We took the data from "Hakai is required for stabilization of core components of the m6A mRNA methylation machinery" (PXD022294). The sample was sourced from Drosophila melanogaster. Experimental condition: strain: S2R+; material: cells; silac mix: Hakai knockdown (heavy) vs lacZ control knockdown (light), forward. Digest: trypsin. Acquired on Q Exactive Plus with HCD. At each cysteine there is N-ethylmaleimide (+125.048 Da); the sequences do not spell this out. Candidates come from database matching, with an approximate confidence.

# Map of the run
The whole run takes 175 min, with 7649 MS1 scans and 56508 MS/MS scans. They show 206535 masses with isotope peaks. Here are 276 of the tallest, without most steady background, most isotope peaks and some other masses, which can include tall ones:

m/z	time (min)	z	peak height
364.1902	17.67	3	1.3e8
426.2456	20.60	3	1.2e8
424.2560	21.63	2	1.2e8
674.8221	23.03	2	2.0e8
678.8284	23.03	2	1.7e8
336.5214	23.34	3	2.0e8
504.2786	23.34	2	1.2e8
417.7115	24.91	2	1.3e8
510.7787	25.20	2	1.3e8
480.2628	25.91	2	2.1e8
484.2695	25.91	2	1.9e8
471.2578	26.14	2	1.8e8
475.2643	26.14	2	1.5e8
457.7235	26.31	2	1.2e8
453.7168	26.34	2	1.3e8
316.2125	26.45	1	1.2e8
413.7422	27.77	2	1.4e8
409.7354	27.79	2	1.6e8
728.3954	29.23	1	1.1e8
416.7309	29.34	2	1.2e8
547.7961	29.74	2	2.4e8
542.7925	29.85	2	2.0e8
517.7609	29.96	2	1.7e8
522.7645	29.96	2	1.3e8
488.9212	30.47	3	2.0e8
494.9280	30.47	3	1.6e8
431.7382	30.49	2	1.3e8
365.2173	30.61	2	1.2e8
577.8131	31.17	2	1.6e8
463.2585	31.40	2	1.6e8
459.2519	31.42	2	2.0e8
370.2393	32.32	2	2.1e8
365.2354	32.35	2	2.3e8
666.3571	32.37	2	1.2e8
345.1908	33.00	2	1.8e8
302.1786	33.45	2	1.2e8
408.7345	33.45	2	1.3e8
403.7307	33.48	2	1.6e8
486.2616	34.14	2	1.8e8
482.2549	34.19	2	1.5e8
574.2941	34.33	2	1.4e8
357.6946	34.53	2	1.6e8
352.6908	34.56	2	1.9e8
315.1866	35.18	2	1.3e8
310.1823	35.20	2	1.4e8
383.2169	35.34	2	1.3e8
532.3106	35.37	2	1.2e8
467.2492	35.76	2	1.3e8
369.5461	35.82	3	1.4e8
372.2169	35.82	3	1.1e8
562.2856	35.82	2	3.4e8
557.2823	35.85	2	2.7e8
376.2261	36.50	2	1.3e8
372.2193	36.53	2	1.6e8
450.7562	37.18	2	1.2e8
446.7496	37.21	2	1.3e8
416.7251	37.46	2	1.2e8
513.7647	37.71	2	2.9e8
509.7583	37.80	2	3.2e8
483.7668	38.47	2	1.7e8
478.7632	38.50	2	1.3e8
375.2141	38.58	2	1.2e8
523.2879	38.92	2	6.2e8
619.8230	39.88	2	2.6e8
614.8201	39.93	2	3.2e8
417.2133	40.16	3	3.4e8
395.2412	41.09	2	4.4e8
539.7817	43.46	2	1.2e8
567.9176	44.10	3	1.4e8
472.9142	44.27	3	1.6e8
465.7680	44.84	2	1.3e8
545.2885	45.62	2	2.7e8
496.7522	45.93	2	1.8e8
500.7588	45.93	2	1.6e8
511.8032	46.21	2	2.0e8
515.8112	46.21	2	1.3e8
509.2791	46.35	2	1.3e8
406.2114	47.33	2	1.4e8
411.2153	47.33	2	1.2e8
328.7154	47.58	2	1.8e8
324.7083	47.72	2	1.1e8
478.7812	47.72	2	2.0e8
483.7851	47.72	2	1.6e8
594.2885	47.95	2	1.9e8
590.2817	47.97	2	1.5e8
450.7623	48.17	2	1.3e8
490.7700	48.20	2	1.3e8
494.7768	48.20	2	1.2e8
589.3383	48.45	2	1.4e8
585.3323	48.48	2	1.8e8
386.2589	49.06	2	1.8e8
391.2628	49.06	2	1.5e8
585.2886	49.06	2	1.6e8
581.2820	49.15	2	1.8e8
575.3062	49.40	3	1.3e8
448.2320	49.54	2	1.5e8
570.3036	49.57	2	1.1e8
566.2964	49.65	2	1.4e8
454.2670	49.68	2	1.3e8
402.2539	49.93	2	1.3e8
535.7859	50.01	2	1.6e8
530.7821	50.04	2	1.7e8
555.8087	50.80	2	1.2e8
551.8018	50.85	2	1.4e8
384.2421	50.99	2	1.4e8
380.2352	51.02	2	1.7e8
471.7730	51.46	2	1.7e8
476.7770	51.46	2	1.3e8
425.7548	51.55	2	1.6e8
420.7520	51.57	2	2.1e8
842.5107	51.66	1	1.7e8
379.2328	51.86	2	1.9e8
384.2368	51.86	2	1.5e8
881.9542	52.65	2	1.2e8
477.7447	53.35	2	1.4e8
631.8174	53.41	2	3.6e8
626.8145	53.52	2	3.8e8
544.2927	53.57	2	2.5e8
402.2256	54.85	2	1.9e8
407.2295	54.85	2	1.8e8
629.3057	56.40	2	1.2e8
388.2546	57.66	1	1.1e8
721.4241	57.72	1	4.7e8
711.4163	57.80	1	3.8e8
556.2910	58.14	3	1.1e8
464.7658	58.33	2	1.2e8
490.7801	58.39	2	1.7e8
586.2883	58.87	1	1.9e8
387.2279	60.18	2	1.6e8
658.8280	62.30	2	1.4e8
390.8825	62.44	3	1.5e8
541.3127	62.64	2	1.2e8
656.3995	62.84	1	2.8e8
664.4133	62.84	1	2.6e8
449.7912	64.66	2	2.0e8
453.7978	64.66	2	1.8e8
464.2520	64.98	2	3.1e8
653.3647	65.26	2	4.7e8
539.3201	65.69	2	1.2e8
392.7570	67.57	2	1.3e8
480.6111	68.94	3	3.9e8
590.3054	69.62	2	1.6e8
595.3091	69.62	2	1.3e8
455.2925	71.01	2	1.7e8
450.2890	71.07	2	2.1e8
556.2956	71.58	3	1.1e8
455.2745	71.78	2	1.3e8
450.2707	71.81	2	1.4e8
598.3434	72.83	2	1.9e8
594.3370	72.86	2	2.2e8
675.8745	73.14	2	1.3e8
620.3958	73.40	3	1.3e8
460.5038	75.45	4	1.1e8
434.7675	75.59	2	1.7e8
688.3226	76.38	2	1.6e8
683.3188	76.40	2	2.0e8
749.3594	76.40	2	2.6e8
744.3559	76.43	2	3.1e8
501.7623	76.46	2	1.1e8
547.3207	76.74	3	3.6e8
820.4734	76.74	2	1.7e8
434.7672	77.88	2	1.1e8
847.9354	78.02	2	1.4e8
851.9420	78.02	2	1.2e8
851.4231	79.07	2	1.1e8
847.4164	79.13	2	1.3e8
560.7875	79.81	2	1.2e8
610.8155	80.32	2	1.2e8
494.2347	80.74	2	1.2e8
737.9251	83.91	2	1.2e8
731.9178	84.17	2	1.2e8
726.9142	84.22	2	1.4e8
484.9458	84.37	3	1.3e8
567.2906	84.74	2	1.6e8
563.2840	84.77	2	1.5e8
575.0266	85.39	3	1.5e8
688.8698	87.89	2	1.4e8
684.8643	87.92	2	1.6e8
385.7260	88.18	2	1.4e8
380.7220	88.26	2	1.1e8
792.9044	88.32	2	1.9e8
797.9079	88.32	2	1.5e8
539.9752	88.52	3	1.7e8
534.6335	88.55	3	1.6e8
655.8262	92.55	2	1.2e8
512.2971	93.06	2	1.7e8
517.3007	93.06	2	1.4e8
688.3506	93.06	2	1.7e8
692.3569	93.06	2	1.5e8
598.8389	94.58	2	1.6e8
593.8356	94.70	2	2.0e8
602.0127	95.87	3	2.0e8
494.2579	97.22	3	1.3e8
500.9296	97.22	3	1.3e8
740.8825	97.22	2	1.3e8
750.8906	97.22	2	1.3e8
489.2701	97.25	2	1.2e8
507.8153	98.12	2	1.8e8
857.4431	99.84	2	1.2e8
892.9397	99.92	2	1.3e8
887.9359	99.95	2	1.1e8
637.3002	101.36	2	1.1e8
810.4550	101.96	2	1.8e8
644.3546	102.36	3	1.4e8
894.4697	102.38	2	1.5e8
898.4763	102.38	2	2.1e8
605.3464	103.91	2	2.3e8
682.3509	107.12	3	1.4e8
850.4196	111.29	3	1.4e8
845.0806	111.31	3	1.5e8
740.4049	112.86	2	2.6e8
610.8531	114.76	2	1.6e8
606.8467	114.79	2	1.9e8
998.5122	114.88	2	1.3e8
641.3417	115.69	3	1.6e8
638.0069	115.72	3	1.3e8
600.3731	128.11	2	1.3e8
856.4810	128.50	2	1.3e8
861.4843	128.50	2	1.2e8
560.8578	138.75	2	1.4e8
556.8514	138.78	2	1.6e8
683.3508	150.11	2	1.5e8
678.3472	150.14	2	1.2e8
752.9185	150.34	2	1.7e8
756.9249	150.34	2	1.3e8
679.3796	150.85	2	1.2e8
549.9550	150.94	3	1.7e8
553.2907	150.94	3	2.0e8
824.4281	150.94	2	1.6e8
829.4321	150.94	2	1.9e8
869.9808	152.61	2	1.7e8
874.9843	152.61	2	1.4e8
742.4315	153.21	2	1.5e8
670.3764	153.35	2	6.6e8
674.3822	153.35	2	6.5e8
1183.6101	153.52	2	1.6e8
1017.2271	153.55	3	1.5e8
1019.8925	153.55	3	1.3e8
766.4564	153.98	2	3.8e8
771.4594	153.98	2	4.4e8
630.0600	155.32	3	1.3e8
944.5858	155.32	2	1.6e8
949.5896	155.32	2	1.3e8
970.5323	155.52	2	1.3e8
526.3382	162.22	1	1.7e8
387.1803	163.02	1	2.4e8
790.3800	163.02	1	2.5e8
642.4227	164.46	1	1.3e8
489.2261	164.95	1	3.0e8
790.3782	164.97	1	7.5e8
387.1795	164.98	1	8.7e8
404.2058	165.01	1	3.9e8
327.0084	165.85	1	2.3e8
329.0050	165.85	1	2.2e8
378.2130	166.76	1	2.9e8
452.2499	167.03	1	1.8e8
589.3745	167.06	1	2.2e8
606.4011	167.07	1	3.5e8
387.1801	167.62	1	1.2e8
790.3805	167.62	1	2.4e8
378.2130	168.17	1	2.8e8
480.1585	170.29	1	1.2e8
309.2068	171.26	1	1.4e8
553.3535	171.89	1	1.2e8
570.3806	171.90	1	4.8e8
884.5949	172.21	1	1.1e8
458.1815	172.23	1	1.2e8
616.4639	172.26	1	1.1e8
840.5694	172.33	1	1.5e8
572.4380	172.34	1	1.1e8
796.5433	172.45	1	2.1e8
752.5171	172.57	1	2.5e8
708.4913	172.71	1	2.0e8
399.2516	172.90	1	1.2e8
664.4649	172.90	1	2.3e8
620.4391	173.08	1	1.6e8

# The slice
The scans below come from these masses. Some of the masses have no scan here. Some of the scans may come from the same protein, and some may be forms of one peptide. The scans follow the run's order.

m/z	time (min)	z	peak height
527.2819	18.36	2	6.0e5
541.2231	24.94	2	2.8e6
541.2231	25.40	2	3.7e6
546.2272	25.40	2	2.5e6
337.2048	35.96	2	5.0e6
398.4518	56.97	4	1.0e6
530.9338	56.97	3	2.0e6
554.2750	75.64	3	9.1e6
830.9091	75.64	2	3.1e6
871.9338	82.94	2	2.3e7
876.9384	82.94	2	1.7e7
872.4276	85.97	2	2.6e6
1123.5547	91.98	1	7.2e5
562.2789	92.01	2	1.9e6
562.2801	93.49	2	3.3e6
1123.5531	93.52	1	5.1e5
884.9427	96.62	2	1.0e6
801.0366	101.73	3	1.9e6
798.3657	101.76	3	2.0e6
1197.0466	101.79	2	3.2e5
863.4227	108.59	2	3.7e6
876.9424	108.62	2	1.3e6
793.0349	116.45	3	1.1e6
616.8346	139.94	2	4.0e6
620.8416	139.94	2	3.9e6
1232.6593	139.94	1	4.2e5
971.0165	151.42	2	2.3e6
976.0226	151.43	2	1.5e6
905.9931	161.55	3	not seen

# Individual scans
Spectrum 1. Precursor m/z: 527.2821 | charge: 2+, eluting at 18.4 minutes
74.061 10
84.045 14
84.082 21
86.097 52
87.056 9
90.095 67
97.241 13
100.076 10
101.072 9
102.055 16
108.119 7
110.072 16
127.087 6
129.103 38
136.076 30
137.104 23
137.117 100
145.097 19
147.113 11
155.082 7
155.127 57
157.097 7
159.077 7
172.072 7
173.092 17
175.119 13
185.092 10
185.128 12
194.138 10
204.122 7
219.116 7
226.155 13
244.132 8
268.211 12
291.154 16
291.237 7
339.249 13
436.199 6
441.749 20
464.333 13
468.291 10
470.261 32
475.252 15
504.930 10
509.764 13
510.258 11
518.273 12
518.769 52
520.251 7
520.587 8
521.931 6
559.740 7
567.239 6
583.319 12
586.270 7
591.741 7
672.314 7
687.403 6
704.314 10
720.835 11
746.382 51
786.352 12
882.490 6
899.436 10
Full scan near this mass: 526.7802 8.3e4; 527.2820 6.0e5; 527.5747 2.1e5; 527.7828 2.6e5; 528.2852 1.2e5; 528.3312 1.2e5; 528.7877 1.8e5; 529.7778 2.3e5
Match: NGK(+8.01)YDEAIK(+8.01)
Estimated probability: 99%
Assigned peaks:
- E-H2O immonium, 84.045
- L/I immonium, 86.097
- a1, 87.056
- E immonium, 102.055
- Y immonium, 136.076
- y1-H2O, 137.117
- y1, 155.127
- b2, 172.072
- y2, 268.211
- b3-NH3, 291.154
- y3, 339.249
- y7++, 441.749
- y4, 468.291
- y8++, 470.261
- parent-H2O++, 518.273
- parent-NH3++, 518.769
- y5, 583.319
- b5, 586.270
- y6, 746.382
- b7, 786.352
- y7, 882.490
- b8, 899.436

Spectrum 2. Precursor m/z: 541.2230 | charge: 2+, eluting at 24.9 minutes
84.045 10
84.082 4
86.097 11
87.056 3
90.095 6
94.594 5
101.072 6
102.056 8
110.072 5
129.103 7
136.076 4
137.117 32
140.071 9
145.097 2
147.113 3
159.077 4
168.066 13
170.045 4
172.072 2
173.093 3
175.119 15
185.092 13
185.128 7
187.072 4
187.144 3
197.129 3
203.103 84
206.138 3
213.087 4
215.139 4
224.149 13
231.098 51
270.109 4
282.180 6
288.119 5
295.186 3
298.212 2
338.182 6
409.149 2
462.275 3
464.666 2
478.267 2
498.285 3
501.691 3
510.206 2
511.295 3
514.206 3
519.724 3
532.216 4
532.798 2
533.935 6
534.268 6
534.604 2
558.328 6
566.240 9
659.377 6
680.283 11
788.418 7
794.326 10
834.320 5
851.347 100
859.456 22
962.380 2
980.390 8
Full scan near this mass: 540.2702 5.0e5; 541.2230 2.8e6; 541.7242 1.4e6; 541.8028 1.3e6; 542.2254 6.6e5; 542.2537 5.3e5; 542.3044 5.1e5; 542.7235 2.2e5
Match: TEGNNCYR
Estimated probability: 99%
Assigned peaks:
- E-H2O immonium, 84.045
- N immonium, 87.056
- E immonium, 102.056
- Y immonium, 136.076
- internal EG-CO, 159.077
- internal GN, 172.072
- y1, 175.119
- internal EG, 187.072
- a2, 203.103
- b2-H2O, 213.087
- b2, 231.098
- b3-H2O, 270.109
- b3, 288.119
- y2, 338.182
- parent-H2O++, 532.216
- y3, 566.240
- y4, 680.283
- y5, 794.326
- y6-NH3, 834.320
- y6, 851.347
- y7-H2O, 962.380
- y7, 980.390

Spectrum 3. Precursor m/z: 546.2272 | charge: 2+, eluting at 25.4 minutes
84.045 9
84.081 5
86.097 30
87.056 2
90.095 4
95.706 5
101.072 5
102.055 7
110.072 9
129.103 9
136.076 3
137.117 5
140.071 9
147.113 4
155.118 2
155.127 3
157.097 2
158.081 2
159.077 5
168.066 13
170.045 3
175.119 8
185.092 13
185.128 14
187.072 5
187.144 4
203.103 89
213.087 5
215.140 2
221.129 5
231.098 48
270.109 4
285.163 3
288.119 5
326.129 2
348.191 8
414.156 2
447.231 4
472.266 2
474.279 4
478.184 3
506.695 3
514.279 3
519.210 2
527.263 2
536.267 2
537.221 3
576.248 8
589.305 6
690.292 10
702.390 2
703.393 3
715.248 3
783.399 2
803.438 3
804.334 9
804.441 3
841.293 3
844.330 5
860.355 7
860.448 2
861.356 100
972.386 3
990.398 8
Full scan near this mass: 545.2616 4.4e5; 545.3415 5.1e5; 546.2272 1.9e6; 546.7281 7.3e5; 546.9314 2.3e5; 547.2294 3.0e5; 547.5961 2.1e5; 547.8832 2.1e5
Relative to scan 2, the neutral mass is about 10.01 Da heavier. Shared peaks include that scan's b2 and b3. Moved by the same mass: that scan's y1 to 185.128, y2 to 348.191, y3 to 576.248, y4 to 690.292, y5 to 804.334.
Match: TEGNNCYR(+10.01)
Estimated probability: 99%
Assigned peaks:
- E-H2O immonium, 84.045
- N immonium, 87.056
- E immonium, 102.055
- Y immonium, 136.076
- internal EG-CO, 159.077
- y1, 185.128
- internal EG, 187.072
- a2, 203.103
- b2-H2O, 213.087
- b2, 231.098
- b3-H2O, 270.109
- b3, 288.119
- y2, 348.191
- parent-H2O++, 537.221
- y3, 576.248
- y4, 690.292
- y5, 804.334
- y6-NH3, 844.330
- y6, 861.356
- y7-H2O, 972.386
- y7, 990.398

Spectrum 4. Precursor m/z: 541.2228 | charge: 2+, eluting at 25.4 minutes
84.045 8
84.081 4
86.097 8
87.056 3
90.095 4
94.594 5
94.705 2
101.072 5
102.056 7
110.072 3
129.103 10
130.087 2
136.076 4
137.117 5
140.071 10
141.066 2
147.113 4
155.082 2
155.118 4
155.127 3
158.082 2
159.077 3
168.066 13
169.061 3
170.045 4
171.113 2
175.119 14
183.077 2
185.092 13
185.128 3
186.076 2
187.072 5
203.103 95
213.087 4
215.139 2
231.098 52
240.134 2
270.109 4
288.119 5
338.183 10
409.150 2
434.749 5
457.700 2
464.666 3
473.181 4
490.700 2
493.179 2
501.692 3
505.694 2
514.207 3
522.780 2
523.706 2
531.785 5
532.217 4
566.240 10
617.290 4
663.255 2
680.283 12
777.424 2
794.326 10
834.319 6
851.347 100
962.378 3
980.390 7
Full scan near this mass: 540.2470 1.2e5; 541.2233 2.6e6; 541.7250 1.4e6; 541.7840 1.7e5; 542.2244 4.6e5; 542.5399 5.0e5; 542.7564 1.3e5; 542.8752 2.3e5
The same precursor as scan 2 and at about the same time. Recurring here: scan 2's b3, y1, y2, y3, y4, y5, y6 and y7.
Match: TEGNNCYR
Estimated probability: 99%
Assigned peaks:
- E-H2O immonium, 84.045
- N immonium, 87.056
- E immonium, 102.056
- Y immonium, 136.076
- internal EG-CO, 159.077
- internal EG-H2O, 169.061
- y1, 175.119
- internal EG, 187.072
- a2, 203.103
- b2-H2O, 213.087
- b2, 231.098
- b3-H2O, 270.109
- b3, 288.119
- y2, 338.183
- y7++, 490.700
- parent-H2O++, 532.217
- y3, 566.240
- y4-NH3, 663.255
- y4, 680.283
- y5, 794.326
- y6-NH3, 834.319
- y6, 851.347
- y7-H2O, 962.378
- y7, 980.390

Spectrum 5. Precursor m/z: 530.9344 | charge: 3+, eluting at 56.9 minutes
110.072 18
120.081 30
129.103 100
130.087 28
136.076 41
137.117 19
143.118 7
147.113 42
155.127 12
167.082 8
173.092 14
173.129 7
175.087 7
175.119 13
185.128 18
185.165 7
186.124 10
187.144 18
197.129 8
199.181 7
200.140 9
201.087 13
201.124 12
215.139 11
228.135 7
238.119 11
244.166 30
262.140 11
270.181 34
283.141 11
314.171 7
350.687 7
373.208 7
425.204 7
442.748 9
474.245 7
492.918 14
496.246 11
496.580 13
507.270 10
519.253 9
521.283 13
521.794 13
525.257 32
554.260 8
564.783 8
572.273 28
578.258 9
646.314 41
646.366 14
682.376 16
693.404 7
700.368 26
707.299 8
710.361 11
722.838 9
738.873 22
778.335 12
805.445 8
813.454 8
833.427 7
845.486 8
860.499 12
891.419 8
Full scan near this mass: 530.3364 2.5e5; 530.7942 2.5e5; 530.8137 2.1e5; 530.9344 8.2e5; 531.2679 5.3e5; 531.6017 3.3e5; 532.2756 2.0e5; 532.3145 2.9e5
Match: NGKYDEAIKFYDK
Estimated probability: 99%
Assigned peaks:
- F immonium, 120.081
- y1-H2O, 129.103
- y1-NH3, 130.087
- Y immonium, 136.076
- y1, 147.113
- internal EA-CO, 173.092
- internal AI, 185.128
- internal GK, 186.124
- internal EA, 201.087
- y2, 262.140
- b3-NH3, 283.141
- internal EAI, 314.171
- y5++, 350.687
- y3, 425.204
- y7++, 442.748
- y12+++, 492.918
- y8++, 507.270
- parent-NH3+++, 525.257
- y4-H2O, 554.260
- y9++, 564.783
- y4, 572.273
- b5, 578.258
- y10++, 646.314
- y5, 700.368
- b6, 707.299
- y11++, 710.361
- b12++, 722.838
- y12++, 738.873
- b7, 778.335
- y6, 813.454
- b8, 891.419

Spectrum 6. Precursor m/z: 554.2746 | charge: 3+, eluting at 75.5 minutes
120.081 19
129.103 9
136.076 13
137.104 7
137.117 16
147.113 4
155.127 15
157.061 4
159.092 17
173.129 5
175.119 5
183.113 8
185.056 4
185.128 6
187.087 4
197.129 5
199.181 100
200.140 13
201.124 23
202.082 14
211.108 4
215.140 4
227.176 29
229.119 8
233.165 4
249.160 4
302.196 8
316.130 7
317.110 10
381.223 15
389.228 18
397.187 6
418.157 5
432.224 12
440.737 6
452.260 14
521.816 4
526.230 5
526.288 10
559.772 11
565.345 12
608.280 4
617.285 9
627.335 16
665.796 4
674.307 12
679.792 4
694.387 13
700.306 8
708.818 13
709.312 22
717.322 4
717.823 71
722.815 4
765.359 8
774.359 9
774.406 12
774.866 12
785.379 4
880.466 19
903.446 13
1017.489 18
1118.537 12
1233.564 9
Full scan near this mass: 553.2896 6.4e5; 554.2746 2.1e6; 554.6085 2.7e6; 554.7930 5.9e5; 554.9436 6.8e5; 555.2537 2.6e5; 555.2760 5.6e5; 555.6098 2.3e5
Match: LLSNDTNEFTHSFK(+8.01)
Estimated probability: 99%
Assigned peaks:
- F immonium, 120.081
- y1-H2O, 137.117
- y1, 155.127
- internal LS-CO, 173.129
- internal LS-H2O, 183.113
- a2, 199.181
- internal LS, 201.124
- internal SN, 202.082
- b2, 227.176
- y2, 302.196
- internal SND, 317.110
- y3, 389.228
- internal SNDT, 418.157
- y4, 526.288
- y9++, 559.772
- y10-H2O++, 608.280
- y10++, 617.285
- y5, 627.335
- y11-NH3++, 665.796
- y11++, 674.307
- y12-H2O++, 708.818
- y12-NH3++, 709.312
- y12++, 717.823
- y13-H2O++, 765.359
- y13++, 774.359
- y6, 774.406
- y13++ isotope, 774.866
- y7, 903.446
- y8, 1017.489
- y9, 1118.537
- y10, 1233.564

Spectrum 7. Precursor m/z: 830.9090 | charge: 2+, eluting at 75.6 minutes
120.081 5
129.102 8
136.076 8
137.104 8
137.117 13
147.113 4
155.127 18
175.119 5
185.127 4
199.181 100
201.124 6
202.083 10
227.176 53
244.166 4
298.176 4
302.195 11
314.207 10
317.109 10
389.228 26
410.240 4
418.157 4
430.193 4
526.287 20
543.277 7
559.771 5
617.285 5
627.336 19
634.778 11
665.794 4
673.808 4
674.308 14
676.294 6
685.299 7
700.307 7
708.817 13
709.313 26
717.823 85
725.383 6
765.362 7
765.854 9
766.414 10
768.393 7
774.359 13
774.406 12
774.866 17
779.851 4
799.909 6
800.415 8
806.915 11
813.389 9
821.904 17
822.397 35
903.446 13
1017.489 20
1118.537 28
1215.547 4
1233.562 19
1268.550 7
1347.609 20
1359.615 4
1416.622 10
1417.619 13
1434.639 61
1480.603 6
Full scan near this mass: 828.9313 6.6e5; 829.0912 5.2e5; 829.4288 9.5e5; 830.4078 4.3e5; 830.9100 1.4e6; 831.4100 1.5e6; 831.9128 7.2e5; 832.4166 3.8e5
Same neutral mass as scan 6, at another charge and at about the same time. Shared peaks include that scan's y8, y9, y9++, y10, y10++, y11++, y12++ and y13++.
Match: LLSNDTNEFTHSFK(+8.01)
Estimated probability: 99%
Assigned peaks:
- F immonium, 120.081
- y1-H2O, 137.117
- y1, 155.127
- a2, 199.181
- internal LS, 201.124
- internal SN, 202.083
- b2, 227.176
- y2, 302.195
- b3, 314.207
- internal SND, 317.109
- y3, 389.228
- b4-H2O, 410.240
- internal SNDT, 418.157
- internal LSND, 430.193
- y4, 526.287
- b5, 543.277
- y9++, 559.771
- y10++, 617.285
- y5, 627.336
- y11-NH3++, 665.794
- y11++, 674.308
- y12-H2O++, 708.817
- y12-NH3++, 709.313
- y12++, 717.823
- y13-H2O++, 765.362
- y13-NH3++, 765.854
- y13++, 774.359
- y6, 774.406
- y13++ isotope, 774.866
- parent-H2O++, 821.904
- parent-NH3++, 822.397
- y7, 903.446
- y8, 1017.489
- y9, 1118.537
- y10-H2O, 1215.547
- y10, 1233.562
- y11, 1347.609
- b12, 1359.615
- y12-H2O, 1416.622
- y12-NH3, 1417.619
- y12, 1434.639

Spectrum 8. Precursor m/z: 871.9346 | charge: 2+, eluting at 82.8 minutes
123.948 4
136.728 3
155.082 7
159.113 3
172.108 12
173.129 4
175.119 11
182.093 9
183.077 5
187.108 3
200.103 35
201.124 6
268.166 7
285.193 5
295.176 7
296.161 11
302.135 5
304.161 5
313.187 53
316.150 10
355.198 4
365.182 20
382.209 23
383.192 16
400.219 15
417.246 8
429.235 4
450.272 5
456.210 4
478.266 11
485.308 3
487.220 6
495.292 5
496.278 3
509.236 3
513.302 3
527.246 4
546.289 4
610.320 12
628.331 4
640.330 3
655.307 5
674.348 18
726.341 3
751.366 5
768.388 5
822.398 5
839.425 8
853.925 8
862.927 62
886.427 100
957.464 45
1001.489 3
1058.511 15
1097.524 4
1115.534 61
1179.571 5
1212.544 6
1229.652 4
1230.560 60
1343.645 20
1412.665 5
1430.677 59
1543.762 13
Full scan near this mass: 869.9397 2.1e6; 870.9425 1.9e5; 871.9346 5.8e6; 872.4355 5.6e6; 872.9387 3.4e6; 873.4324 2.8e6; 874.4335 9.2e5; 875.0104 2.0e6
Match: QAISLDGTAPDQELER
Estimated probability: 99%
Assigned peaks:
- a2, 172.108
- internal IS-CO, 173.129
- y1, 175.119
- b2-H2O, 182.093
- b2-NH3, 183.077
- b2, 200.103
- internal IS, 201.124
- a3, 285.193
- b3-H2O, 295.176
- b3-NH3, 296.161
- y2, 304.161
- b3, 313.187
- internal SLD, 316.150
- b4-H2O, 382.209
- b4-NH3, 383.192
- b4, 400.219
- y3, 417.246
- internal ISLD, 429.235
- a5, 485.308
- b5-H2O, 495.292
- b5-NH3, 496.278
- b5, 513.302
- y4, 546.289
- b6-H2O, 610.320
- b6, 628.331
- y5, 674.348
- b8-H2O, 768.388
- b9-H2O, 839.425
- parent-H2O++, 862.927
- y7, 886.427
- y8, 957.464
- y9, 1058.511
- y10-H2O, 1097.524
- y10, 1115.534
- b12-H2O, 1179.571
- y11-H2O, 1212.544
- y11, 1230.560
- y12, 1343.645
- y13-H2O, 1412.665
- y13, 1430.677
- y14, 1543.762

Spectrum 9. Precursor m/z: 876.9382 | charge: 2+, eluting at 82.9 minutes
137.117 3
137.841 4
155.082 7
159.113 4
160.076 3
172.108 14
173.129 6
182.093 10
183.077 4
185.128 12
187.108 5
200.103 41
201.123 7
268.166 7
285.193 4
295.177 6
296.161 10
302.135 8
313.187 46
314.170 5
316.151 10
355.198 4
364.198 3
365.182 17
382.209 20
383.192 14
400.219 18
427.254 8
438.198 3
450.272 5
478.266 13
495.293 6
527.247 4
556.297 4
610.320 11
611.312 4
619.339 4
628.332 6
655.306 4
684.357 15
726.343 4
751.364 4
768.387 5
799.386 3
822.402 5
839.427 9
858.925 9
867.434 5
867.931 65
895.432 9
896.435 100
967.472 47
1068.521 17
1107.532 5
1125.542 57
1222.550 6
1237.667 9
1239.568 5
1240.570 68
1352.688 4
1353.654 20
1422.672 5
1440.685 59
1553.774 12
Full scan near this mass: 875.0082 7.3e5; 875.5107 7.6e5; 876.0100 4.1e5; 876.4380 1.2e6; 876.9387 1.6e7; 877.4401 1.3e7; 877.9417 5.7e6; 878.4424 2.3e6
Compared with scan 8, this peptide measures about 10.01 Da heavier. Recurring here: scan 8's b2, b3, b4 and b6. Moved by the same mass: that scan's y1 to 185.128, y2 to 314.170, y3 to 427.254, y4 to 556.297, y5 to 684.357.
Match: QAISLDGTAPDQELER(+10.01)
Estimated probability: 99%
Assigned peaks:
- a2, 172.108
- internal IS-CO, 173.129
- b2-H2O, 182.093
- b2-NH3, 183.077
- y1, 185.128
- b2, 200.103
- internal IS, 201.123
- a3, 285.193
- b3-H2O, 295.177
- b3-NH3, 296.161
- b3, 313.187
- y2, 314.170
- internal SLD, 316.151
- b4-H2O, 382.209
- b4-NH3, 383.192
- b4, 400.219
- y3, 427.254
- b5-H2O, 495.293
- y4, 556.297
- b6-H2O, 610.320
- b6, 628.332
- y5, 684.357
- b8-H2O, 768.387
- y6, 799.386
- b9-H2O, 839.427
- parent-H2O++, 867.931
- y7, 896.435
- y8, 967.472
- y9, 1068.521
- y10-H2O, 1107.532
- y10, 1125.542
- y11-H2O, 1222.550
- y11, 1240.570
- y12, 1353.654
- b14-NH3, 1422.672
- y13, 1440.685
- y14, 1553.774

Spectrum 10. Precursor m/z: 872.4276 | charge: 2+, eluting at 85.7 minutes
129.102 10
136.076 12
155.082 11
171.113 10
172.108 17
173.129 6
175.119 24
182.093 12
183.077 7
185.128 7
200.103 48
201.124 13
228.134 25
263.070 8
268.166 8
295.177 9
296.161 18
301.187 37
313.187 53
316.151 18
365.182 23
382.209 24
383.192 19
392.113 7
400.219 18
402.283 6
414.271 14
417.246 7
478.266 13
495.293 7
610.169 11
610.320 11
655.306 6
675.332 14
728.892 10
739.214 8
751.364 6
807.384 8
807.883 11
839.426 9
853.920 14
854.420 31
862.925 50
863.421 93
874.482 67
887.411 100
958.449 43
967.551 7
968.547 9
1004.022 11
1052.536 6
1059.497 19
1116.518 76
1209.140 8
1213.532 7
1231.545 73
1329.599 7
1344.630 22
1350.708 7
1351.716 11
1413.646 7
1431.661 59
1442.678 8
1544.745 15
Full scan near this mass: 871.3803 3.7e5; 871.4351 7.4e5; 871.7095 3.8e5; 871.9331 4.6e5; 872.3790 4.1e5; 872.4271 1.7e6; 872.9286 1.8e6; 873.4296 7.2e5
Against scan 8, this peptide measures about 0.99 Da heavier. Shared peaks include that scan's b2, b3, b4, y1 and y3. Shifted by that mass: scan 8's y5 to 675.332, y7 to 887.411, y8 to 958.449, y9 to 1059.497, y10 to 1116.518.
Match: QAISLDGTAPDQ(+0.98)ELER
Estimated probability: 95%
Assigned peaks:
- a2, 172.108
- internal IS-CO, 173.129
- y1, 175.119
- b2-H2O, 182.093
- b2-NH3, 183.077
- internal AI, 185.128
- b2, 200.103
- internal IS, 201.124
- b3-H2O, 295.177
- b3-NH3, 296.161
- b3, 313.187
- internal SLD, 316.151
- b4-H2O, 382.209
- b4-NH3, 383.192
- b4, 400.219
- y3, 417.246
- b5-H2O, 495.293
- b6-H2O, 610.320
- y5, 675.332
- b9-H2O, 839.426
- parent-H2O++, 863.421
- y7, 887.411
- y8, 958.449
- y9, 1059.497
- y10, 1116.518
- y11-H2O, 1213.532
- y11, 1231.545
- y12, 1344.630
- y13-H2O, 1413.646
- y13, 1431.661
- y14, 1544.745

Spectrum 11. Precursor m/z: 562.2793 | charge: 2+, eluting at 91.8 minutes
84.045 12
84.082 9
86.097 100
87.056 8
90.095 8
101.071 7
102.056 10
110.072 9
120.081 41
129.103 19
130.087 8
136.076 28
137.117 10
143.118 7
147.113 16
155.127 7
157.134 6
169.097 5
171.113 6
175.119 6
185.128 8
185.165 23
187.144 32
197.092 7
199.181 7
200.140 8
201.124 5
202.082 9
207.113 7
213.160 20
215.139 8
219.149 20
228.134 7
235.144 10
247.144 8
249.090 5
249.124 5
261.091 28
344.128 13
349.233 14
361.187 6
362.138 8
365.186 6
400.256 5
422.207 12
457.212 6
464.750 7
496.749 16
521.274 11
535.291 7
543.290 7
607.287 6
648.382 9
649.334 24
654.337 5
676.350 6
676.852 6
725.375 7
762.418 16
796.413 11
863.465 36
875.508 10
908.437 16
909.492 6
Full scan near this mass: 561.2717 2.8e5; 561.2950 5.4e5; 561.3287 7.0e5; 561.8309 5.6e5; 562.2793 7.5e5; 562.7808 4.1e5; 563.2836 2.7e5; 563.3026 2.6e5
Match: (+42.01)-AM(+15.99)TLNIGSMK
Estimated probability: 99%
Assigned peaks:
- K-NH3 immonium, 84.082
- L/I immonium, 86.097
- N immonium, 87.056
- y1-H2O, 129.103
- y1-NH3, 130.087
- y1, 147.113
- b2-CH4SO, 197.092
- b2, 261.091
- b3-H2O, 344.128
- b3, 362.138
- y3, 365.186
- y4, 422.207
- b4-H2O, 457.212
- y9-H2O++, 496.749
- y5, 535.291
- y6, 649.334
- y7, 762.418
- y8, 863.465

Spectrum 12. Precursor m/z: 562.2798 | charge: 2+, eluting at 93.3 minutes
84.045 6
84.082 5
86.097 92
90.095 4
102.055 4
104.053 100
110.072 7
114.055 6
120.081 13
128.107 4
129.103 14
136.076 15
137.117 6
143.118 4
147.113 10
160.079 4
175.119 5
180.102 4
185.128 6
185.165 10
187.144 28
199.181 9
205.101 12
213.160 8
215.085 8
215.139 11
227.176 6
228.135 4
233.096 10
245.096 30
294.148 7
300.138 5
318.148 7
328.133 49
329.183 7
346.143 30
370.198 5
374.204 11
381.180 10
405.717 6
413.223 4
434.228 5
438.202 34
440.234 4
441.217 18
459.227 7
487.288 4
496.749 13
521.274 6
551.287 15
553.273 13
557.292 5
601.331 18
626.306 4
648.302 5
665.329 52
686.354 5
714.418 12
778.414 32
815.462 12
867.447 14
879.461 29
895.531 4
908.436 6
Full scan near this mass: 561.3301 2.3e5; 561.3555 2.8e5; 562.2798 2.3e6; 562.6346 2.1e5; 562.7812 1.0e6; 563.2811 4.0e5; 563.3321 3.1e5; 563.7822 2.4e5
Match: (+42.01)-AMTLNIGSM(+15.99)K
Estimated probability: 99%
Assigned peaks:
- K-NH3 immonium, 84.082
- L/I immonium, 86.097
- M immonium, 104.053
- b1, 114.055
- y1-H2O, 129.103
- y1, 147.113
- internal TL-CO, 187.144
- internal MT-CO, 205.101
- internal MT-H2O, 215.085
- internal TL, 215.139
- internal LN, 228.135
- internal MT, 233.096
- b2, 245.096
- y2, 294.148
- a3, 318.148
- b3-H2O, 328.133
- internal TLN, 329.183
- b3, 346.143
- y4-CH4SO, 374.204
- y3, 381.180
- y4, 438.202
- y8++, 440.234
- b4-H2O, 441.217
- b4, 459.227
- y5-CH4SO, 487.288
- y9-H2O++, 496.749
- y5, 551.287
- parent-H2O++, 553.273
- y6-CH4SO, 601.331
- y6-NH3, 648.302
- y6, 665.329
- b6, 686.354
- y7-CH4SO, 714.418
- y7, 778.414
- y8-CH4SO, 815.462
- y8, 879.461

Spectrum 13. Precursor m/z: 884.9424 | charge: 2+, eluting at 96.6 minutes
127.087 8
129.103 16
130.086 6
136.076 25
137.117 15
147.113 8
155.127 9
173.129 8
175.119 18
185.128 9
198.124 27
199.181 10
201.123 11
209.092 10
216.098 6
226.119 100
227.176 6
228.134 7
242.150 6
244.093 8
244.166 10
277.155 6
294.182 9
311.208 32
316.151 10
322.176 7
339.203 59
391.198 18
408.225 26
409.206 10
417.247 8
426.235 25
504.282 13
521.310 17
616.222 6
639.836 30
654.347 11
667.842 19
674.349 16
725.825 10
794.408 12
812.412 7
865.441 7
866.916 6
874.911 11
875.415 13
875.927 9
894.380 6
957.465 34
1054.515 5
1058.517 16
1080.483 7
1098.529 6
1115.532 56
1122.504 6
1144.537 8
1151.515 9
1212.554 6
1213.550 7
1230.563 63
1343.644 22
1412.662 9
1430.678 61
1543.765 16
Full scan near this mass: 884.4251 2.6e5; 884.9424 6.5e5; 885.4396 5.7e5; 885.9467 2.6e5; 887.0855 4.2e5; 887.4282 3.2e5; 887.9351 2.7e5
Relative to scan 8, this peptide measures about 26.02 Da heavier. Recurring here: that scan's y5, y8, y9, y10, y11, y12, y13 and y14. Shifted by that mass: that scan's b2 to 226.119, b3 to 339.203, b4 to 426.235, b6 to 654.347.
Match: (+26.02)-QAISLDGTAPDQELER
Estimated probability: 85%
Assigned peaks:
- a1, 127.087
- internal IS-CO, 173.129
- y1, 175.119
- internal AI, 185.128
- a2, 198.124
- internal IS, 201.123
- b2-NH3, 209.092
- internal DQ-CO, 216.098
- b2, 226.119
- internal DQ, 244.093
- a3, 311.208
- internal SLD, 316.151
- b3-NH3, 322.176
- b3, 339.203
- b4-H2O, 408.225
- b4-NH3, 409.206
- y3, 417.247
- b4, 426.235
- b5-H2O, 521.310
- b6, 654.347
- y5, 674.349
- b8-H2O, 794.408
- b8, 812.412
- b9-H2O, 865.441
- parent-H2O++, 875.927
- y8, 957.465
- y9, 1058.517
- y10, 1115.532
- y11-H2O, 1212.554
- y11-H2O isotope, 1213.550
- y11, 1230.563
- y12, 1343.644
- y13-H2O, 1412.662
- y13, 1430.678
- y14, 1543.765

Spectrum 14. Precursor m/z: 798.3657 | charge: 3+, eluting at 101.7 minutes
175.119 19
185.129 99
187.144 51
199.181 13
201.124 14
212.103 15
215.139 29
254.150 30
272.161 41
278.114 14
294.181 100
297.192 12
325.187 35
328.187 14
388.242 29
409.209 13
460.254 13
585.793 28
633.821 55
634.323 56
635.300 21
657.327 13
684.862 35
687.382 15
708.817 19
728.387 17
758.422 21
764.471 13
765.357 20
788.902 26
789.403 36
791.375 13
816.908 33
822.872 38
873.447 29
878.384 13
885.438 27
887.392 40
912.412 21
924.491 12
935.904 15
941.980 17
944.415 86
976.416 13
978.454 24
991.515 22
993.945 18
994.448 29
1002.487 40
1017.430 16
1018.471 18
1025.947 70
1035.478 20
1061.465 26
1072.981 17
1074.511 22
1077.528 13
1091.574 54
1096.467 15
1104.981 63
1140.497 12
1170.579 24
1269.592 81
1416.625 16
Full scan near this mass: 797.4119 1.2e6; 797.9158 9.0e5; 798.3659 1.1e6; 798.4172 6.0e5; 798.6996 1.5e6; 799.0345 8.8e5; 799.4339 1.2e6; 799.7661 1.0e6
Match: LASAYNEDIM(+15.99)PHTNYTFDFK
Estimated probability: 99%
Assigned peaks:
- b2, 185.129
- b3-H2O, 254.150
- b3, 272.161
- internal YN, 278.114
- y2, 294.181
- b4-H2O, 325.187
- y3, 409.209
- y10++, 635.300
- y5, 657.327
- y11++, 708.817
- y12++, 765.357
- y13++, 822.872
- y14-H2O++, 878.384
- y14++, 887.392
- y15-CH4SO++, 912.412
- y15-NH3++, 935.904
- y15++, 944.415
- y16-CH4SO++, 993.945
- y16-CH4SO++ isotope, 994.448
- y16-NH3++, 1017.430
- y16++, 1025.947
- y8, 1035.478
- y17++, 1061.465
- y18-CH4SO++, 1072.981
- y18-NH3++, 1096.467
- y18++, 1104.981
- y19++, 1140.497
- y10, 1269.592
- y11, 1416.625

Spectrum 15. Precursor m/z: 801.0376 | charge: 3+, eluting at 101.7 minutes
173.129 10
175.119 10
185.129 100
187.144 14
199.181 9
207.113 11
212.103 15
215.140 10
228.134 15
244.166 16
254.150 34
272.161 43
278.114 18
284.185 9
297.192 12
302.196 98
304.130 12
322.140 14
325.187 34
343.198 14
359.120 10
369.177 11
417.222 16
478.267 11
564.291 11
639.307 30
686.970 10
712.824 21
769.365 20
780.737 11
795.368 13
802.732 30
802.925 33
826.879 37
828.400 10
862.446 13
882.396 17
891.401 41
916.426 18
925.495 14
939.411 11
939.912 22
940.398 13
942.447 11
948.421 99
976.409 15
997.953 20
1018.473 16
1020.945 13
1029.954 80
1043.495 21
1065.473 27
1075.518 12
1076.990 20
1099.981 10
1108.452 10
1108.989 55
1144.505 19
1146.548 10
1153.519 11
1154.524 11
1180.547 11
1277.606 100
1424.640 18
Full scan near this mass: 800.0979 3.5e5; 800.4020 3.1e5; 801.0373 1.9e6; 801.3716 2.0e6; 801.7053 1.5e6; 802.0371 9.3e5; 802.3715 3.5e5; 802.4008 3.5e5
Compared with scan 14, the neutral mass is about 8.02 Da heavier. The peaks in common include scan 14's b2 and b3. Moved by the same mass, divided by the ion's charge: that scan's y2 to 302.196, y3 to 417.222, y8 to 1043.495, y10 to 1277.606, y10++ to 639.307.
Match: LASAYNEDIM(+15.99)PHTNYTFDFK(+8.01)
Estimated probability: 99%
Assigned peaks:
- b2, 185.129
- a3, 244.166
- b3-H2O, 254.150
- b3, 272.161
- internal YN, 278.114
- y2-H2O, 284.185
- y2, 302.196
- internal SAY-H2O, 304.130
- internal SAY, 322.140
- b4-H2O, 325.187
- b4, 343.198
- internal NED, 359.120
- y3, 417.222
- y4, 564.291
- y10++, 639.307
- y11++, 712.824
- y12++, 769.365
- y13++, 826.879
- y6, 828.400
- y14-H2O++, 882.396
- y14++, 891.401
- y15-CH4SO++, 916.426
- y15-H2O++, 939.411
- y15-NH3++, 939.912
- y7, 942.447
- y15++, 948.421
- y16-CH4SO++, 997.953
- y16-H2O++, 1020.945
- y16++, 1029.954
- y8, 1043.495
- y17++, 1065.473
- y18-CH4SO++, 1076.990
- y18-H2O++, 1099.981
- y18++, 1108.989
- y19++, 1144.505
- y9, 1180.547
- y10, 1277.606
- y11, 1424.640

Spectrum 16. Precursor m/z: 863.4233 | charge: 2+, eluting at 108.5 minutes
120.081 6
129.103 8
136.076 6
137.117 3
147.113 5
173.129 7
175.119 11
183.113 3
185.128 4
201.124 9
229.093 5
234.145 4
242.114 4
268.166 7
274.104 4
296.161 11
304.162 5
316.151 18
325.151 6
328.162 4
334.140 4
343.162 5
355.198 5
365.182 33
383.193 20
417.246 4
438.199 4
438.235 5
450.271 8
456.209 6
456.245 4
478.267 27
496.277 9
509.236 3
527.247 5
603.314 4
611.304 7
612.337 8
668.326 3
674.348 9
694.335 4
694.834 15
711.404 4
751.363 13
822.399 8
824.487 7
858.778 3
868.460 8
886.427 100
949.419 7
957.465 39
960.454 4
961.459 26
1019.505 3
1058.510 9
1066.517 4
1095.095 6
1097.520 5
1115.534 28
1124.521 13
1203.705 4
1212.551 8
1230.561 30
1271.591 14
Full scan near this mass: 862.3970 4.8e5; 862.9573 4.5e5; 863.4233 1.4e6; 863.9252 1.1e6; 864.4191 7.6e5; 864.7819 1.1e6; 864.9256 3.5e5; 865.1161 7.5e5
Against scan 8, the neutral mass is about 17.02 Da lighter. Shared peaks include scan 8's y2, y3, y5, y7, y8, y9, y10 and y11. Shifted by that mass: that scan's b3 to 296.161, b4 to 383.193, b5 to 496.277, b6 to 611.304.
Match: (-17.03)-QAISLDGTAPDQELER
Estimated probability: 99%
Assigned peaks:
- internal IS-CO, 173.129
- y1, 175.119
- internal IS-H2O, 183.113
- internal AI, 185.128
- internal IS, 201.124
- a3, 268.166
- internal DGT, 274.104
- b3, 296.161
- y2, 304.162
- internal SLD, 316.151
- a4, 355.198
- b4-H2O, 365.182
- b4, 383.193
- y3, 417.246
- b5-H2O, 478.267
- b5, 496.277
- b6, 611.304
- b7, 668.326
- y5, 674.348
- b8-H2O, 751.363
- b9-H2O, 822.399
- y7, 886.427
- y8, 957.465
- y9, 1058.510
- y10-H2O, 1097.520
- y10, 1115.534
- y11-H2O, 1212.551
- y11, 1230.561

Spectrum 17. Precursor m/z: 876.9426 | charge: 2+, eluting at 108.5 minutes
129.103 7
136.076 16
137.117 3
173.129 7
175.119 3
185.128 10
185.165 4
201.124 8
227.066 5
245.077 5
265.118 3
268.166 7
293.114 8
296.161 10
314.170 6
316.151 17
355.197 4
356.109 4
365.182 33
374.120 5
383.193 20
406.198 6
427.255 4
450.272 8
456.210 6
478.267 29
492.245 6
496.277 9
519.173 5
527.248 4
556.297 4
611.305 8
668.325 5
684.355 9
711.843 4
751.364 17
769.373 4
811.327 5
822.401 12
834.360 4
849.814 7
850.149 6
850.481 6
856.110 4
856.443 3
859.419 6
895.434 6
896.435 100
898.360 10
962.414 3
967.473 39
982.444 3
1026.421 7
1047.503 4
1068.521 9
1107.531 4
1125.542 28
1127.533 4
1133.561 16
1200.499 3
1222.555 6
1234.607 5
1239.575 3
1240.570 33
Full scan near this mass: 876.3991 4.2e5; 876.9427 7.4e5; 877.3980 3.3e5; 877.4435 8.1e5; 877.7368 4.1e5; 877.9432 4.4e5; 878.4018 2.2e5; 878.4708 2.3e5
Same precursor as scan 9, but 26 min later. Recurring here: that scan's y3, y4, y5, y7, y8, y9, y10 and y11.
Match: QAISLDGTAPDQELER(+10.01)
Estimated probability: 90%
Assigned peaks:
- internal IS-CO, 173.129
- y1, 185.128
- internal IS, 201.124
- b3-NH3, 296.161
- y2, 314.170
- internal SLD, 316.151
- b4-NH3, 383.193
- y3, 427.255
- b5-NH3, 496.277
- y4, 556.297
- b6-NH3, 611.305
- b7-NH3, 668.325
- y5, 684.355
- y13-H2O++, 711.843
- b8-NH3, 769.373
- y7, 896.435
- y8, 967.473
- y9, 1068.521
- y10-H2O, 1107.531
- y10, 1125.542
- y11-H2O, 1222.555
- y11, 1240.570

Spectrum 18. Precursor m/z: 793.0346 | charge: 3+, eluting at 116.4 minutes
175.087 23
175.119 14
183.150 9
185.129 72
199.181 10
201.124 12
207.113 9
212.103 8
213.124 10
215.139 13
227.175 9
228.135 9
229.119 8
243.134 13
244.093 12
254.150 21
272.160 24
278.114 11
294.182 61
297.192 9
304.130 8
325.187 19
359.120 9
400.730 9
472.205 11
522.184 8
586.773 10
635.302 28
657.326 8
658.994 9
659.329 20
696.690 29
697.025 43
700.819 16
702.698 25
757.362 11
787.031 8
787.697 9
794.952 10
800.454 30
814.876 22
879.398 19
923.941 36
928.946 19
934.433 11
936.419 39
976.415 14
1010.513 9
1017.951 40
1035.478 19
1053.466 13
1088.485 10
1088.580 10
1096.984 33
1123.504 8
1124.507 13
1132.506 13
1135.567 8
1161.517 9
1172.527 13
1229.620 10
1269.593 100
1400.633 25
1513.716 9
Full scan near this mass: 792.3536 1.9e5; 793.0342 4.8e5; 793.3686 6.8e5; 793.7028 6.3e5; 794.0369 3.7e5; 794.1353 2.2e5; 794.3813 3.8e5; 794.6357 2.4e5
Against scan 14, the neutral mass is about 15.99 Da lighter. Recurring here: that scan's b2, b3, y2, y5, y8, y10 and y10++. Moved by the same mass, divided by the ion's charge: that scan's y11 to 1400.633, y11++ to 700.819, y12++ to 757.362, y13++ to 814.876, y14++ to 879.398.
Match: LASAYNEDIMPHTNYTFDFK
Estimated probability: 99%
Assigned peaks:
- b2, 185.129
- internal DI-CO, 201.124
- internal DI, 229.119
- internal NE, 244.093
- b3-H2O, 254.150
- b3, 272.160
- internal YN, 278.114
- y2, 294.182
- b4-H2O, 325.187
- internal NED, 359.120
- internal NEDI, 472.205
- internal YNED, 522.184
- y9++, 586.773
- y10++, 635.302
- y5, 657.326
- y11++, 700.819
- y12++, 757.362
- parent-H2O+++, 787.031
- y13++, 814.876
- y14++, 879.398
- y7, 934.433
- y15++, 936.419
- y16++, 1017.951
- y8, 1035.478
- y17++, 1053.466
- y18++, 1096.984
- y19-H2O++, 1123.504
- y19++, 1132.506
- y10, 1269.593
- y11, 1400.633
- y12, 1513.716

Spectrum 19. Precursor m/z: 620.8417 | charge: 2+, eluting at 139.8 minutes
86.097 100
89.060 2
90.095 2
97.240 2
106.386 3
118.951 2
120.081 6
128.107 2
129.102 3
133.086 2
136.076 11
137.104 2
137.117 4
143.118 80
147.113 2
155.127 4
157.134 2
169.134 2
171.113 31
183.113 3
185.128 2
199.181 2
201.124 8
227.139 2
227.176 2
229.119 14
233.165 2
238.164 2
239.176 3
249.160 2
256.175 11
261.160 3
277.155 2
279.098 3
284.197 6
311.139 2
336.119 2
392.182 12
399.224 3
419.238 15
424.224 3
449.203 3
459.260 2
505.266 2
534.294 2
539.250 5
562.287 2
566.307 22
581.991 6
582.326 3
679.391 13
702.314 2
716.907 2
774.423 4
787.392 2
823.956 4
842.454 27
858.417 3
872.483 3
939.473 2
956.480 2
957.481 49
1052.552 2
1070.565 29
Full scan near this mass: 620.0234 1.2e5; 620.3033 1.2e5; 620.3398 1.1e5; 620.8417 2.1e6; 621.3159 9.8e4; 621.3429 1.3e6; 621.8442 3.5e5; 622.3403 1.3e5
Match: GIIDYIFYTK(+8.01)
Estimated probability: 99%
Assigned peaks:
- L/I immonium, 86.097
- F immonium, 120.081
- Y immonium, 136.076
- y1-H2O, 137.117
- a2, 143.118
- y1, 155.127
- b2, 171.113
- internal II-CO, 199.181
- internal ID-CO, 201.124
- internal II, 227.176
- internal ID, 229.119
- internal IF-CO, 233.165
- y2-H2O, 238.164
- internal YI-CO, 249.160
- y2, 256.175
- internal IF, 261.160
- internal YI, 277.155
- internal DY, 279.098
- b3, 284.197
- internal FY, 311.139
- internal IDY, 392.182
- b4, 399.224
- y3, 419.238
- internal YIF, 424.224
- internal IIDY, 505.266
- a5, 534.294
- internal DYIF, 539.250
- b5, 562.287
- y4, 566.307
- y5, 679.391
- y6, 842.454
- y7-H2O, 939.473
- y7, 957.481
- y8-H2O, 1052.552
- y8, 1070.565

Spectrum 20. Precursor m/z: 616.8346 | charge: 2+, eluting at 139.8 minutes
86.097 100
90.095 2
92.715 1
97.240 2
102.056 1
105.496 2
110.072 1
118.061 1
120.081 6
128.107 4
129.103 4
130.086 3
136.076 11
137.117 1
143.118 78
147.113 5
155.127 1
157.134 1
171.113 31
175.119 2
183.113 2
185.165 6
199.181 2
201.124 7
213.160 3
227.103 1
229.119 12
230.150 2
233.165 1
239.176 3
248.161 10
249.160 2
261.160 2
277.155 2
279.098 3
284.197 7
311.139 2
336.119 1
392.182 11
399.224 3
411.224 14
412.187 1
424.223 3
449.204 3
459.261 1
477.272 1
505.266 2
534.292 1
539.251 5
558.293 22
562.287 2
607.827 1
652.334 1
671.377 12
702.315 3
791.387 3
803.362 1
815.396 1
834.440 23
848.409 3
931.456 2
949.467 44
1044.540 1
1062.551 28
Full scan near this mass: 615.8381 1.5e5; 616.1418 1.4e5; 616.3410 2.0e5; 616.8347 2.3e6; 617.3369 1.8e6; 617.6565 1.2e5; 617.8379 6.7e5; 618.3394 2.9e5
Compared with scan 19, the neutral mass is about 8.01 Da lighter. The peaks in common include that scan's b2, b3, b4 and b5. Shifted by that mass: that scan's y1 to 147.113, y2 to 248.161, y3 to 411.224, y4 to 558.293, y5 to 671.377.
Match: GIIDYIFYTK
Estimated probability: 99%
Assigned peaks:
- L/I immonium, 86.097
- F immonium, 120.081
- y1-H2O, 129.103
- y1-NH3, 130.086
- Y immonium, 136.076
- a2, 143.118
- y1, 147.113
- b2, 171.113
- internal ID-CO, 201.124
- internal ID, 229.119
- y2-H2O, 230.150
- internal IF-CO, 233.165
- y2, 248.161
- internal YI-CO, 249.160
- internal IF, 261.160
- internal YI, 277.155
- internal DY, 279.098
- b3, 284.197
- internal FY, 311.139
- internal IDY, 392.182
- b4, 399.224
- y3, 411.224
- internal FYT, 412.187
- internal YIF, 424.223
- internal IIDY, 505.266
- a5, 534.292
- internal DYIF, 539.251
- y4, 558.293
- b5, 562.287
- parent-H2O++, 607.827
- y5, 671.377
- y6, 834.440
- y7-H2O, 931.456
- y7, 949.467
- y8-H2O, 1044.540
- y8, 1062.551

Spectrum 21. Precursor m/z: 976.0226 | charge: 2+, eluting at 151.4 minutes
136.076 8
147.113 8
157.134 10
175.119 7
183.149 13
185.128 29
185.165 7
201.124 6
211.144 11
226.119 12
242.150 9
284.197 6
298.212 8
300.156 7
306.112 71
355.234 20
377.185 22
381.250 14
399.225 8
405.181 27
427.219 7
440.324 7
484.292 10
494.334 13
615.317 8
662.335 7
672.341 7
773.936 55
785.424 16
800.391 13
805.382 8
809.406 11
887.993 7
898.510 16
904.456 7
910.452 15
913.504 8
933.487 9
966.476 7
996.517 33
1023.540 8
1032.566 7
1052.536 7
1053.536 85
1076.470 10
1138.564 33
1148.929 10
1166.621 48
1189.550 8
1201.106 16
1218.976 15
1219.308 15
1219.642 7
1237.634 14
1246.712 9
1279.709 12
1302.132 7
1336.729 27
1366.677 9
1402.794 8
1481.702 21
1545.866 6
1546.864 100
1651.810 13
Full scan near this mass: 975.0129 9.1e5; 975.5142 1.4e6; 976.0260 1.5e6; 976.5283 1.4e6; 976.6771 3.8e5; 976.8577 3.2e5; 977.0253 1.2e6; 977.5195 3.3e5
Match: TGM(+15.99)VPLGLLGPVSNDWLR(+10.01)
Estimated probability: 99%
Assigned peaks:
- internal PL-CO, 183.149
- y1, 185.128
- internal PL, 211.144
- internal LGL, 284.197
- y2, 298.212
- b3, 306.112
- a4, 377.185
- internal PLGL, 381.250
- b4, 405.181
- y3, 484.292
- internal PLGLL, 494.334
- b6, 615.317
- b7, 672.341
- y14++, 773.936
- b8, 785.424
- y6, 800.391
- b9, 898.510
- y8, 996.517
- y9, 1053.536
- y10, 1166.621
- y11, 1279.709
- y12, 1336.729
- y14, 1546.864

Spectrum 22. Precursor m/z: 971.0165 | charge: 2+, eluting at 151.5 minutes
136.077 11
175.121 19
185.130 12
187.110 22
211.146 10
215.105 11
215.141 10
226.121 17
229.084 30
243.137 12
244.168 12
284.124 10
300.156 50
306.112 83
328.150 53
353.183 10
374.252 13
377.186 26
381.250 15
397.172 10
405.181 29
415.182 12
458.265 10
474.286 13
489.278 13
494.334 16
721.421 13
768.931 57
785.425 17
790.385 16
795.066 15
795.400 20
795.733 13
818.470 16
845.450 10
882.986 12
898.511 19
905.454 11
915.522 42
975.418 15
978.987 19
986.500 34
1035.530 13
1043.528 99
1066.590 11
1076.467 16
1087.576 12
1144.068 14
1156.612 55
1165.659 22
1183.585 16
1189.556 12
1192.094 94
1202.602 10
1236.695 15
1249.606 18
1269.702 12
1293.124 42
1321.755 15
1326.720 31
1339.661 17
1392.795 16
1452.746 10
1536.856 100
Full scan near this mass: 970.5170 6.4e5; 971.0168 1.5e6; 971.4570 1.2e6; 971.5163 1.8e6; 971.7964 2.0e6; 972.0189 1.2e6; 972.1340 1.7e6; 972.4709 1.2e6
Compared with scan 21, this peptide measures about 10.01 Da lighter. Shared peaks include scan 21's b3, b4, b8 and b9. Moved by the same mass: scan 21's y1 to 175.121, y3 to 474.286, y6 to 790.385, y8 to 986.500, y9 to 1043.528.
Match: TGM(+15.99)VPLGLLGPVSNDWLR
Estimated probability: 99%
Assigned peaks:
- y1, 175.121
- internal VS, 187.110
- internal PL, 211.146
- b3, 306.112
- a4, 377.186
- internal PLGL, 381.250
- b4, 405.181
- y3, 474.286
- internal PLGLL, 494.334
- b8-CH4SO, 721.421
- y14++, 768.931
- b8, 785.425
- y6, 790.385
- y15++, 818.470
- y16-H2O++, 882.986
- b9, 898.511
- y8, 986.500
- y9, 1043.528
- y10, 1156.612
- y11, 1269.702
- y12, 1326.720
- y14, 1536.856

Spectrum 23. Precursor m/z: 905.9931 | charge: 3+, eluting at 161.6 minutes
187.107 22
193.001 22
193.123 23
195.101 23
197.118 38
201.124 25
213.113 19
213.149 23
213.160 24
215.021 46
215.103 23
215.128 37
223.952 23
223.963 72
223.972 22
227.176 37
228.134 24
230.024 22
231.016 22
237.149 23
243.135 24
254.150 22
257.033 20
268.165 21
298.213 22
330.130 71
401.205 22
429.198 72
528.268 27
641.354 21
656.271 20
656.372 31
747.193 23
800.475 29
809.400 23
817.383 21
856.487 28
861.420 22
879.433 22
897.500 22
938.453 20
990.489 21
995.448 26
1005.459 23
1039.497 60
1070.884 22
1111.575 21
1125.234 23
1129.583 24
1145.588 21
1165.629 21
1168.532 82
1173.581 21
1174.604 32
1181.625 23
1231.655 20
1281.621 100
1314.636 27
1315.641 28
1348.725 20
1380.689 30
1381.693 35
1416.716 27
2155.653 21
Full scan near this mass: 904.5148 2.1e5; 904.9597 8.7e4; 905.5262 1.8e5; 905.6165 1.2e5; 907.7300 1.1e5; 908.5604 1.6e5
Match: none found

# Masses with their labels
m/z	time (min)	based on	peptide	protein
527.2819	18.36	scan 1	NGK(+8.01)YDEAIK(+8.01)	Tom70
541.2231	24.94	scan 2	TEGNNCYR	Tom70
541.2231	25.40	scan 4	TEGNNCYR	Tom70
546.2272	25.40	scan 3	TEGNNCYR(+10.01)	Tom70
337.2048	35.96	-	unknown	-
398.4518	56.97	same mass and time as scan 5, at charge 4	NGKYDEAIKFYDK	Tom70
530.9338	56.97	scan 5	NGKYDEAIKFYDK	Tom70
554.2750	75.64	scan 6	LLSNDTNEFTHSFK(+8.01)	twin
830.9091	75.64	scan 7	LLSNDTNEFTHSFK(+8.01)	twin
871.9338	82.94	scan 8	QAISLDGTAPDQELER	Tom70
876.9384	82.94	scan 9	QAISLDGTAPDQELER(+10.01)	Tom70
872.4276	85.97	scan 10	QAISLDGTAPDQ(+0.98)ELER	Tom70
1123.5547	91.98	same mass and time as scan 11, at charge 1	(+42.01)-AM(+15.99)TLNIGSMK	Tom70
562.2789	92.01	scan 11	(+42.01)-AM(+15.99)TLNIGSMK	Tom70
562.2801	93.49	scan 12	(+42.01)-AMTLNIGSM(+15.99)K	Tom70
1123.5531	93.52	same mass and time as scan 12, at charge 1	(+42.01)-AMTLNIGSM(+15.99)K	Tom70
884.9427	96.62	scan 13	(+26.02)-QAISLDGTAPDQELER	Tom70
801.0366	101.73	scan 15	LASAYNEDIM(+15.99)PHTNYTFDFK(+8.01)	twin
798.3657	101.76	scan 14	LASAYNEDIM(+15.99)PHTNYTFDFK	twin
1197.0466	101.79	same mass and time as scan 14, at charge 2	LASAYNEDIM(+15.99)PHTNYTFDFK	twin
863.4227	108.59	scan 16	(-17.03)-QAISLDGTAPDQELER	Tom70
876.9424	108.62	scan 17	QAISLDGTAPDQELER(+10.01)	Tom70
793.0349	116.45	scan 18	LASAYNEDIMPHTNYTFDFK	twin
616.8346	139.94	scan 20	GIIDYIFYTK	twin
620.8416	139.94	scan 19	GIIDYIFYTK(+8.01)	twin
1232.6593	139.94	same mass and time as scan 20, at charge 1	GIIDYIFYTK	twin
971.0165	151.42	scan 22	TGM(+15.99)VPLGLLGPVSNDWLR	twin
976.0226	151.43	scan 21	TGM(+15.99)VPLGLLGPVSNDWLR(+10.01)	twin
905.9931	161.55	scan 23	unknown	-

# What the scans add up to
- Scans 1, 2, 3, 4, 5, 8, 9, 10, 11, 12, 13, 16 and 17: 5 peptides of RE66761p (Tom70, Q8MT29). These scans cover residues 2-11, 58-73 and 95-115 of its 589 residues.
- Scans 6, 7, 14, 15, 18, 19, 20, 21 and 22: 4 peptides of poly(A)-specific ribonuclease (twin, Q8IMX1). These scans cover residues 464-525 of its 567 residues.